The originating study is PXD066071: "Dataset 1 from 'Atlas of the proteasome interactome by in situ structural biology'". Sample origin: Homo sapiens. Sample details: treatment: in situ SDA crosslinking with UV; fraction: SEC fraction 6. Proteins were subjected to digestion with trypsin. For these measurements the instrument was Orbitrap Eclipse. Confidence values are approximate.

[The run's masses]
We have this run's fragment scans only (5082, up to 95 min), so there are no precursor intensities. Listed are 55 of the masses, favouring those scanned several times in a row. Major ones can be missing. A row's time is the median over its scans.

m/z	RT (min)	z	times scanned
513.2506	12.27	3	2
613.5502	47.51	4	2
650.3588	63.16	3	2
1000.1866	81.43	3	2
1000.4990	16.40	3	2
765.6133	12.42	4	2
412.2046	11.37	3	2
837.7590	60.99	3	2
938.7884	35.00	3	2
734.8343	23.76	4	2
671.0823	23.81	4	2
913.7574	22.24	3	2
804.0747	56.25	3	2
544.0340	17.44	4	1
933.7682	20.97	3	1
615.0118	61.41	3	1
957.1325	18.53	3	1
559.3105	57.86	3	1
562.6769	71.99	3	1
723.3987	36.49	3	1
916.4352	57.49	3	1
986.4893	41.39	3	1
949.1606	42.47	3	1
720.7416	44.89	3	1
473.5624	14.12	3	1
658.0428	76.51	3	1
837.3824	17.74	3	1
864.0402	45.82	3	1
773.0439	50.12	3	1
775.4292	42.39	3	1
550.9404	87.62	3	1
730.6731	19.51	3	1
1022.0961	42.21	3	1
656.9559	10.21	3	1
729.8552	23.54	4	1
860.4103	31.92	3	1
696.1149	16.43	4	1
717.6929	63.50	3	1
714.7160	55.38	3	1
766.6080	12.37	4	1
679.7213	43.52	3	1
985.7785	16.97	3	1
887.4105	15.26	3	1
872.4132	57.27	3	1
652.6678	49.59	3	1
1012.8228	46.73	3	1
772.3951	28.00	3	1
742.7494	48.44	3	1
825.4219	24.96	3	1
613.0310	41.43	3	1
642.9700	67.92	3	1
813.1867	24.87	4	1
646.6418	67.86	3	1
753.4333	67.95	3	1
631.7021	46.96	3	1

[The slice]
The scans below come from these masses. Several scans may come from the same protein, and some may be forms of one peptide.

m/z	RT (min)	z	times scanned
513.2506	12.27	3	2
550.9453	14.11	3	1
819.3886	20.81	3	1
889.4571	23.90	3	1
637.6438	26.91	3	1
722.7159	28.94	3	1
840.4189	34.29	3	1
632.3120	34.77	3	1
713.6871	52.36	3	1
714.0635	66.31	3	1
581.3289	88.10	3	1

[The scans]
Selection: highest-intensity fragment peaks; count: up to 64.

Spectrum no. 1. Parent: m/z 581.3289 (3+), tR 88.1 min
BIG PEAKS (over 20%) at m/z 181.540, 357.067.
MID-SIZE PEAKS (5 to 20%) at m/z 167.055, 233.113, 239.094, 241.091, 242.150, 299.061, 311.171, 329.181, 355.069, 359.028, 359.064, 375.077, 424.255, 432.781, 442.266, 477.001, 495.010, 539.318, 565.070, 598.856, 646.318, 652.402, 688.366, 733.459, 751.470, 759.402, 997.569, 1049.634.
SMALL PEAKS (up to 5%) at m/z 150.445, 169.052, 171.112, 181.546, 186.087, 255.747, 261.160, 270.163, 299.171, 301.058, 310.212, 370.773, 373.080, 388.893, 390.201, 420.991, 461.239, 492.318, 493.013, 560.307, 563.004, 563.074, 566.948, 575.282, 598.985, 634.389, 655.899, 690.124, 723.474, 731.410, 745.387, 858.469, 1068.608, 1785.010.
Proposed peptide: IQSIPLVIGQFLEAVD
How sure: 0.99
Competing matches: none
Protein: 26S proteasome regulatory subunit 6B (PSMC4, P43686)
Fragment annotation:
y2	233.11
b2	242.15
b3	329.18
b4	442.27
b5	539.32
b6	652.40
b7	751.47
b10	1049.63
b3-H2O	311.17
b4-H2O	424.26
b6-H2O	634.39
b7-H2O	733.46
a7	723.47
internal-IGQ	299.17
internal-PLV	310.21
internal-FLE	390.20
internal-FLEA	461.24

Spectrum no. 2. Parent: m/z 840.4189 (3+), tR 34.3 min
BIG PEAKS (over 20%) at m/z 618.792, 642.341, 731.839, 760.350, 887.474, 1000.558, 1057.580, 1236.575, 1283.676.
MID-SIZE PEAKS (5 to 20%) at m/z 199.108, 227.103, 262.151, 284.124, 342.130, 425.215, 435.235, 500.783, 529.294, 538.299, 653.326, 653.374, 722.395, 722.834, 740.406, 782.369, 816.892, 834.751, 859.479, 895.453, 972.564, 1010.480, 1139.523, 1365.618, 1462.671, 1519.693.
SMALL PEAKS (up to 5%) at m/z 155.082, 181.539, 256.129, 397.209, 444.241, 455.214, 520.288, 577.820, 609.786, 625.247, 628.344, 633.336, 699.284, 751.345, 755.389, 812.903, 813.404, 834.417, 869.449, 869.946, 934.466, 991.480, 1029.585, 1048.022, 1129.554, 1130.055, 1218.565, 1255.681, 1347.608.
Proposed peptide: RPQTGLSFLGPEPEDLEDLYSR
How sure: 0.99
Competing matches: none
Protein: 26S proteasome regulatory subunit 6B (PSMC4, P43686)
Fragment annotation:
y2	262.15
y3	425.22
y4	538.30
y5	653.33
y6	782.37
y7	895.45
y8	1010.48
y9	1139.52
y10	1236.58
y10++	618.79
y11	1365.62
y12	1462.67
y12++	731.84
y13	1519.69
y13++	760.35
y14++	816.89
b6	653.37
b7	740.41
b8	887.47
b8++	444.24
b9	1000.56
b9++	500.78
b10	1057.58
b10++	529.29
b11++	577.82
b12	1283.68
b12++	642.34
b14++	755.39
b15++	812.90
b16++	869.45
b18++	991.48
b19++	1048.02
b20++	1129.55
y4-H2O	520.29
y10-H2O	1218.57
y10-H2O++	609.79
y11-H2O	1347.61
y12-H2O++	722.83
y13-H2O++	751.35
b7-H2O	722.40
b8-H2O++	435.24
b12-H2O++	633.34
a8	859.48
a9	972.56
a10	1029.59
a12	1255.68
precursor-H2O+++	834.42
precursor-NH3+++	834.75
internal-GP	155.08
internal-PE-CO	199.11
internal-PE	227.10
internal-GPE	284.12
internal-PED	342.13
internal-LGPE	397.21
internal-PEDL	455.21
internal-PEDLED	699.28
b15++ isotope	813.40
b16++ isotope	869.95
b20++ isotope	1130.06

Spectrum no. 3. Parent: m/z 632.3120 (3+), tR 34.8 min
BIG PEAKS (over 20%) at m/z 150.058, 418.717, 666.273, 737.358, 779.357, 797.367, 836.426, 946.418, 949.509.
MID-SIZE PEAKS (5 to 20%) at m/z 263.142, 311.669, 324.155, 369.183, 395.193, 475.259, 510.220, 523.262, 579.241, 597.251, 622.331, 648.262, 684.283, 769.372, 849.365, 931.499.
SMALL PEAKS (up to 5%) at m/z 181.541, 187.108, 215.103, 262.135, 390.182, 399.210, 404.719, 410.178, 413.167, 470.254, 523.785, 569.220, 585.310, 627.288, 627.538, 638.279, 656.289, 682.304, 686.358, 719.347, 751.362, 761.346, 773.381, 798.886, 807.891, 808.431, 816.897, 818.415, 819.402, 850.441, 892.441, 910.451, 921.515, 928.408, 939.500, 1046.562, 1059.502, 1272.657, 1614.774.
Proposed peptide: HSNALVDVLPPEADSSIM
How sure: 0.99
Competing matches: none
Protein: 26S proteasome regulatory subunit 6B (PSMC4, P43686)
Fragment annotation:
y1	150.06
y2	263.14
y8	849.37
y9	946.42
y10	1059.50
b4	410.18
b5	523.26
b5++	262.14
b6	622.33
b6++	311.67
b7	737.36
b7++	369.18
b8	836.43
b8++	418.72
b9	949.51
b9++	475.26
b10	1046.56
b10++	523.79
b12	1272.66
b15++	773.38
b16++	816.90
y9-H2O	928.41
b7-H2O	719.35
b8-H2O	818.42
b8-NH3	819.40
b9-H2O	931.50
b16-H2O	1614.77
b16-H2O++	807.89
a8	808.43
a9	921.52
internal-VD-CO	187.11
internal-VD	215.10
internal-PPE	324.16
internal-PPEA	395.19
internal-PEAD	413.17
internal-PPEAD	510.22
internal-PPEADS	597.25

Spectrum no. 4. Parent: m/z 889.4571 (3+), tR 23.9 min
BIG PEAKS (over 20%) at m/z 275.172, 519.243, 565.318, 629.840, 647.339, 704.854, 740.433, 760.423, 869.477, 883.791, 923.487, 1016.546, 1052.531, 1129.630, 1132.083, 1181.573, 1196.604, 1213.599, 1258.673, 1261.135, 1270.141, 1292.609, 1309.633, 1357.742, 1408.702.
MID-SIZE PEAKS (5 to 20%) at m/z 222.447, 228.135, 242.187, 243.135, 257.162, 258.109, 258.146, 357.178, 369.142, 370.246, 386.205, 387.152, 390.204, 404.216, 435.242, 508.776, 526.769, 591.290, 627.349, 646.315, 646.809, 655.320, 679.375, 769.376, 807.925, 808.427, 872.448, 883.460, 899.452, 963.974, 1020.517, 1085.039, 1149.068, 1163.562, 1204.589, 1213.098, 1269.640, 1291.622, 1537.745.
Proposed peptide: KLQQELEFLEVQEEYIKDEQK
How sure: 0.99
Competing matches: none
Protein: 26S proteasome regulatory subunit 6B (PSMC4, P43686)
Fragment annotation:
y2	275.17
y3	404.22
y4	519.24
y5	647.34
y6	760.42
y7	923.49
y8	1052.53
y8++	526.77
y9	1181.57
y9++	591.29
y10	1309.63
y10++	655.32
y11	1408.70
y11++	704.85
y12	1537.75
y12++	769.38
y14++	899.45
y15++	963.97
y16++	1020.52
y17++	1085.04
y18++	1149.07
y19++	1213.10
y20++	1269.64
b2	242.19
b3	370.25
b5	627.35
b6	740.43
b7	869.48
b7++	435.24
b8	1016.55
b8++	508.78
b9	1129.63
b9++	565.32
b10	1258.67
b10++	629.84
b11	1357.74
b11++	679.38
b13++	807.93
b14++	872.45
b18++	1132.08
b19++	1196.60
y2-H2O	257.16
y2-NH3	258.15
y3-H2O	386.21
y9-H2O	1163.56
y10-H2O	1291.62
y10-NH3	1292.61
y10-H2O++	646.32
y10-NH3++	646.81
y19-NH3++	1204.59
y20-NH3++	1261.14
precursor-H2O+++	883.46
precursor-NH3+++	883.79
internal-VQ	228.14
internal-EL	243.14
internal-QE	258.11
internal-EVQ	357.18
internal-QEE-H2O	369.14
internal-QEE	387.15
internal-LEF	390.20
b13++ isotope	808.43
y19++ isotope	1213.60
y20++ isotope	1270.14

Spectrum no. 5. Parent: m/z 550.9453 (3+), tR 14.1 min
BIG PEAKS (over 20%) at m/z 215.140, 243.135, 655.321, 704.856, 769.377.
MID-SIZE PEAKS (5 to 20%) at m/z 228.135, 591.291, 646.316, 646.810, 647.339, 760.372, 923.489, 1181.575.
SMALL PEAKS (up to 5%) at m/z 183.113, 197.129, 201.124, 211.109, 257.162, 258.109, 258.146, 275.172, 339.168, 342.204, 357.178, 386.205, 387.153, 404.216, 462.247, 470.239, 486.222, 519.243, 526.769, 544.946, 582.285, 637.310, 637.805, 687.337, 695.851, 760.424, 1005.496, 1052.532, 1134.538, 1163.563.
Compared with scan 4, this peptide measures about 1015.54 Da lighter. Recurring here: scan 4's y7, y8, y8++, y9, y9++, y10++, y11++ and y12++. Moved by the same mass: that scan's b10 to 243.14 (b2 here), b11 to 342.20 (b3 here).
Proposed peptide: LEVQEEYIKDEQK
How sure: 0.99
Competing matches: none
Protein: 26S proteasome regulatory subunit 6B (PSMC4, P43686)
Fragment annotation:
y2	275.17
y3	404.22
y4	519.24
y5	647.34
y6	760.42
y7	923.49
y7++	462.25
y8	1052.53
y8++	526.77
y9	1181.58
y9++	591.29
y10++	655.32
y11++	704.86
y11+++	470.24
y12++	769.38
b2	243.14
b3	342.20
y2-H2O	257.16
y2-NH3	258.15
y3-H2O	386.21
y9-H2O	1163.56
y10-H2O++	646.32
y10-NH3++	646.81
y11-H2O++	695.85
y12-H2O++	760.37
b5-NH3	582.29
a2	215.14
precursor-H2O+++	544.95
internal-VQ	228.14
internal-QE	258.11
internal-EVQ-H2O	339.17
internal-EVQ	357.18
internal-QEE	387.15
internal-EVQE	486.22

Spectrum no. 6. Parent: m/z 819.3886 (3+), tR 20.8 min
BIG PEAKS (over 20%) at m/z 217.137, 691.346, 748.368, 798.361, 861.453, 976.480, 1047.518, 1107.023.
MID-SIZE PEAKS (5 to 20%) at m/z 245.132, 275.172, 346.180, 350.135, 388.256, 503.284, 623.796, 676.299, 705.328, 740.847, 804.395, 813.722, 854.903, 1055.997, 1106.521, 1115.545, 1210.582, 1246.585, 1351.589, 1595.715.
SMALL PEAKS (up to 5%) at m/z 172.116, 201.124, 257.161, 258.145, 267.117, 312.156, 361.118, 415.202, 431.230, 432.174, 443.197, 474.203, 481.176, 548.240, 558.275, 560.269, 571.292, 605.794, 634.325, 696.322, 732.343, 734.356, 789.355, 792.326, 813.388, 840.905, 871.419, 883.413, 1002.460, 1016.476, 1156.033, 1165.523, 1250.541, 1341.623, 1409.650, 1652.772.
Proposed peptide: MLTSDQKPDVMYADIGGMDIQK
How sure: 0.99
Competing matches: none
Protein: 26S proteasome regulatory subunit 6B (PSMC4, P43686)
Fragment annotation:
y2	275.17
y3	388.26
y4	503.28
y5	634.33
y6	691.35
y7	748.37
y8	861.45
y8++	431.23
y9	976.48
y10	1047.52
y11	1210.58
y11++	605.79
y12	1341.62
y15	1652.77
y19++	1056.00
y20++	1106.52
b2	245.13
b3	346.18
b5	548.24
b6	676.30
b7	804.40
b9	1016.48
b10	1115.55
b10++	558.28
b11	1246.59
b11++	623.80
b12	1409.65
b12++	705.33
b13++	740.85
b14	1595.72
b14++	798.36
b15++	854.90
b16++	883.41
y2-H2O	257.16
y2-NH3	258.15
b4-H2O	415.20
b12-H2O++	696.32
b14-H2O++	789.36
a2	217.14
precursor-H2O+++	813.39
precursor-NH3+++	813.72
internal-PDV	312.16
internal-YAD	350.14
internal-GGMD	361.12
internal-TSDQ	432.17
internal-PDVM	443.20
internal-MYAD	481.18
y20++ isotope	1107.02

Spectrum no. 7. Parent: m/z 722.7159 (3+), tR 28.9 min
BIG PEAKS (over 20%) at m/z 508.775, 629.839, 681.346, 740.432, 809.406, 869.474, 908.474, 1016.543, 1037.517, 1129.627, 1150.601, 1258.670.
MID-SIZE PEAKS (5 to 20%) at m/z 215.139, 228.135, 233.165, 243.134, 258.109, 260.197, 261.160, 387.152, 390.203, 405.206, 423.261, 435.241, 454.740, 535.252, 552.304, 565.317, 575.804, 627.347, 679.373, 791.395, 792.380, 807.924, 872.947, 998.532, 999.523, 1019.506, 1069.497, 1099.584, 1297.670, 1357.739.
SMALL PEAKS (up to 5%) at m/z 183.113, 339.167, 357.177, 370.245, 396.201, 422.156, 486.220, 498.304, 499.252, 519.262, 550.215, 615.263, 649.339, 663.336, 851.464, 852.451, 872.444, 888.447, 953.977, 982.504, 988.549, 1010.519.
Compared with scan 4, this peptide measures about 500.22 Da lighter. Shared peaks include that scan's b9, b9++, b10, b10++, b11, b11++, b13++ and b14++. Shifted by that mass: scan 4's y6 to 260.20 (y2 here), y7 to 423.26 (y3 here), y8 to 552.30 (y4 here), y9 to 681.35 (y5 here), y10 to 809.41 (y6 here).
Proposed peptide: KLQQELEFLEVQEEYIK
How sure: 0.99
Competing matches: none
Protein: 26S proteasome regulatory subunit 6B (PSMC4, P43686)
Fragment annotation:
y2	260.20
y3	423.26
y4	552.30
y5	681.35
y6	809.41
y6++	405.21
y7	908.47
y7++	454.74
y8	1037.52
y8++	519.26
y9	1150.60
y9++	575.80
y10	1297.67
y10++	649.34
b3	370.25
b4	498.30
b5	627.35
b6	740.43
b7	869.47
b7++	435.24
b8	1016.54
b8++	508.78
b9	1129.63
b9++	565.32
b10	1258.67
b10++	629.84
b11	1357.74
b11++	679.37
b13++	807.92
b14++	872.44
b15++	953.98
b16++	1010.52
y5-H2O	663.34
y6-H2O	791.40
y6-NH3	792.38
y6-H2O++	396.20
b7-H2O	851.46
b7-NH3	852.45
b8-H2O	998.53
b8-NH3	999.52
a8	988.55
internal-EL-CO	215.14
internal-VQ	228.14
internal-FL-CO	233.17
internal-EL	243.13
internal-QE	258.11
internal-FL	261.16
internal-EVQ-H2O	339.17
internal-EVQ	357.18
internal-QEE	387.15
internal-LEF	390.20
internal-EEY	422.16
internal-EVQE	486.22
internal-LQQE	499.25
internal-QEEY	550.22
b14++ isotope	872.95

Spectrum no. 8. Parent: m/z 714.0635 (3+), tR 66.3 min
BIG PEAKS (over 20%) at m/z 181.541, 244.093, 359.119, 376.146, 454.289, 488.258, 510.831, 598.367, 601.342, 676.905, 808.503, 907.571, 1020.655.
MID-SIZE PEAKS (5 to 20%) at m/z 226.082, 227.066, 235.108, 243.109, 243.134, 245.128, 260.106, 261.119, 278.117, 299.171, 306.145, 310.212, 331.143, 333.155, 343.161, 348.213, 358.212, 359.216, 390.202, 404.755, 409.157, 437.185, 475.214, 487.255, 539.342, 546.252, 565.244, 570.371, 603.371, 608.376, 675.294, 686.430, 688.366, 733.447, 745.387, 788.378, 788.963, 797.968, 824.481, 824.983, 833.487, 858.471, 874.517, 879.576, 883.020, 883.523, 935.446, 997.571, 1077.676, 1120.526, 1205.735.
Proposed peptide: RIQSIPLVIGQFLEAVDQN
How sure: 0.99
Competing matches: none
Protein: 26S proteasome regulatory subunit 6B (PSMC4, P43686)
Fragment annotation:
y2	261.12
y3	376.15
y4	475.21
y5	546.25
y6	675.29
y7	788.38
y8	935.45
y10	1120.53
b5	598.37
b6++	348.21
b7	808.50
b7++	404.76
b8	907.57
b8++	454.29
b9	1020.66
b9++	510.83
b10	1077.68
b10++	539.34
b11	1205.74
b11++	603.37
b12++	676.91
b13++	733.45
b14++	797.97
b15++	833.49
b16++	883.02
y2-H2O	243.11
y2-NH3	244.09
y3-NH3	359.12
b14-H2O++	788.96
b15-H2O++	824.48
a5	570.37
a8	879.58
internal-LE	243.13
internal-IGQ	299.17
internal-PLV	310.21
internal-GQF	333.16
internal-VDQ	343.16
internal-FLE	390.20
internal-PLVIGQ	608.38
b15-H2O++ isotope	824.98
b16++ isotope	883.52

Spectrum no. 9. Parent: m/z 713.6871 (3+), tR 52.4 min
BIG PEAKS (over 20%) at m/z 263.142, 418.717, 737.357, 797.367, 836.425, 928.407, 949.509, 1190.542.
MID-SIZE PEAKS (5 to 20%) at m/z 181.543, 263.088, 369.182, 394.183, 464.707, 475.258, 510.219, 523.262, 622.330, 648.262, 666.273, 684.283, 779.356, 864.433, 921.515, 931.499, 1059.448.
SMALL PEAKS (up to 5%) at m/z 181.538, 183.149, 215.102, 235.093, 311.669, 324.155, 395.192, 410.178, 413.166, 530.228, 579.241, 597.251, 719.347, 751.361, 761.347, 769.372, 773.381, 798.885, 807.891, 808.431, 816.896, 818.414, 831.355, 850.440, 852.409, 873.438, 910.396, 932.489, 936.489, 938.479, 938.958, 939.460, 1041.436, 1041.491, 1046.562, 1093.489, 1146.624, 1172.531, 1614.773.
Compared with scan 3, this peptide measures about 244.13 Da heavier. Shared peaks include that scan's b7++, b8, b8++, b9, b9++, b10, b15++ and b16++. Shifted by that mass: that scan's y1 to 394.18 (y3 here), y8 to 1093.49 (y10 here), y9 to 1190.54 (y11 here).
Proposed peptide: HSNALVDVLPPEADSSIMML
How sure: 0.99
Competing matches: none
Protein: 26S proteasome regulatory subunit 6B (PSMC4, P43686)
Fragment annotation:
y2	263.14
y3	394.18
y10	1093.49
y11	1190.54
b4	410.18
b5	523.26
b6	622.33
b6++	311.67
b7	737.36
b7++	369.18
b8	836.43
b8++	418.72
b9	949.51
b9++	475.26
b10	1046.56
b15++	773.38
b16++	816.90
b17++	873.44
b18++	938.96
y11-H2O	1172.53
b7-H2O	719.35
b8-H2O	818.41
b9-H2O	931.50
b9-NH3	932.49
b16-H2O	1614.77
b16-H2O++	807.89
b17-H2O++	864.43
a8	808.43
a9	921.52
internal-VD	215.10
internal-MM-CO	235.09
internal-MM	263.09
internal-PPE	324.16
internal-PPEA	395.19
internal-PEAD	413.17
internal-PPEAD	510.22
internal-PPEADS	597.25
b18++ isotope	939.46

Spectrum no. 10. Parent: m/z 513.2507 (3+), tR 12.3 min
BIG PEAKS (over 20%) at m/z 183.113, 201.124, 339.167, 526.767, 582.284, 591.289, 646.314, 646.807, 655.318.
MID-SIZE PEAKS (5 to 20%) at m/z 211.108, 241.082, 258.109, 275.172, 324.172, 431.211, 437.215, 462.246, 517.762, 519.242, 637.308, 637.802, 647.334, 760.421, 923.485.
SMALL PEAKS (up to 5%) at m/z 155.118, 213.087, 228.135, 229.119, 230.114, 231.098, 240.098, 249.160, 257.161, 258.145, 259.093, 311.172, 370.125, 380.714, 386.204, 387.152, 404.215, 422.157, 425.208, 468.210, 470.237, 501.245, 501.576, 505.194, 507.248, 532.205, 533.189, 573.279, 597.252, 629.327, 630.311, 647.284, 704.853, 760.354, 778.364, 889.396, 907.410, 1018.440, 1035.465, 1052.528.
Compared with scan 5, this peptide measures about 113.08 Da lighter. Recurring here: that scan's y7, y7++, y8, y8++, y9++, y10++, y11++ and y11+++. Shifted by that mass: that scan's b3 to 229.12 (b2 here).
Proposed peptide: EVQEEYIKDEQK
How sure: 0.99
Competing matches: none
Protein: 26S proteasome regulatory subunit 6B (PSMC4, P43686)
Fragment annotation:
y2	275.17
y3	404.22
y4	519.24
y5	647.33
y5++	324.17
y6	760.42
y6++	380.71
y7	923.49
y7++	462.25
y8	1052.53
y8++	526.77
y9++	591.29
y10++	655.32
y10+++	437.22
y11++	704.85
y11+++	470.24
b2	229.12
y2-H2O	257.16
y2-NH3	258.15
y3-H2O	386.20
y5-H2O	629.33
y5-NH3	630.31
y8-H2O++	517.76
y9-H2O++	582.28
y10-H2O++	646.31
y10-NH3++	646.81
b2-H2O	211.11
b3-H2O	339.17
b4-H2O	468.21
b5-H2O	597.25
a2	201.12
precursor-H2O+++	507.25
internal-VQ	228.14
internal-QE-CO	230.11
internal-EE-CO	231.10
internal-QE-H2O	240.10
internal-EE-H2O	241.08
internal-QE	258.11
internal-EE	259.09
internal-QEE	387.15
internal-EEY	422.16

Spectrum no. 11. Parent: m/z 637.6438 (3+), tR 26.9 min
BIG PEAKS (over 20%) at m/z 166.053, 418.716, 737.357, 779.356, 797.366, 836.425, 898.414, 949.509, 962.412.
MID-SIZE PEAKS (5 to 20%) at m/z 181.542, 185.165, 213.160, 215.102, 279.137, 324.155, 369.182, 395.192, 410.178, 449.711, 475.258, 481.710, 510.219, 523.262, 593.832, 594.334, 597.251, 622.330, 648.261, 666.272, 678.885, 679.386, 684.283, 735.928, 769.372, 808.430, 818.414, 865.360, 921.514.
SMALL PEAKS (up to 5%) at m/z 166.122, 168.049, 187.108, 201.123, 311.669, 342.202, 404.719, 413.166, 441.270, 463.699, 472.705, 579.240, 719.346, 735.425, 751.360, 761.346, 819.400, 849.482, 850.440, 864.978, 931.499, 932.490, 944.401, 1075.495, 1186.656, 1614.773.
Compared with scan 3, the neutral mass is about 16.00 Da heavier. The peaks in common include scan 3's b6, b6++, b7, b7++, b8, b8++, b9 and b9++. Shifted by that mass: that scan's y1 to 166.05, y2 to 279.14, y8 to 865.36, y9 to 962.41, y10 to 1075.50.
Proposed peptide: HSNALVDVLPPEADSSIM(ox)
How sure: 0.99
Competing matches: none
Protein: 26S proteasome regulatory subunit 6B (PSMC4, P43686)
Fragment annotation:
y1	166.05
y2	279.14
y8	865.36
y9	962.41
y10	1075.50
b4	410.18
b5	523.26
b6	622.33
b6++	311.67
b7	737.36
b7++	369.18
b8	836.43
b8++	418.72
b9	949.51
b9++	475.26
y9-CH4SO	898.41
y9-H2O	944.40
b7-H2O	719.35
b8-H2O	818.41
b8-NH3	819.40
b9-H2O	931.50
b9-NH3	932.49
b16-H2O	1614.77
a6	594.33
a8	808.43
a9	921.51
internal-LV-CO	185.17
internal-VD-CO	187.11
internal-SI	201.12
internal-LV	213.16
internal-VD	215.10
internal-PPE	324.16
internal-PPEA	395.19
internal-PEAD	413.17
internal-PPEAD	510.22
internal-PPEADS	597.25

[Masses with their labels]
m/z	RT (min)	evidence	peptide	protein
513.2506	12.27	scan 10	EVQEEYIKDEQK	PSMC4
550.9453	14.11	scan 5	LEVQEEYIKDEQK	PSMC4
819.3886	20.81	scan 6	MLTSDQKPDVMYADIGGMDIQK	PSMC4
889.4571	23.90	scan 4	KLQQELEFLEVQEEYIKDEQK	PSMC4
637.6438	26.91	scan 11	HSNALVDVLPPEADSSIM(ox)	PSMC4
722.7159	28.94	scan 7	KLQQELEFLEVQEEYIK	PSMC4
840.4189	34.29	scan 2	RPQTGLSFLGPEPEDLEDLYSR	PSMC4
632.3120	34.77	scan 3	HSNALVDVLPPEADSSIM	PSMC4
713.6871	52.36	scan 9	HSNALVDVLPPEADSSIMML	PSMC4
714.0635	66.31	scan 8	RIQSIPLVIGQFLEAVDQN	PSMC4
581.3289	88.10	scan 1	IQSIPLVIGQFLEAVD	PSMC4

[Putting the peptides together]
- Scans 1, 2, 3, 4, 5, 6, 7, 8, 9, 10 and 11: 10 peptides of 26S proteasome regulatory subunit 6B (PSMC4, P43686). These scans cover residues 22-43, 46-66, 81-99 and 135-174 of its 418 residues.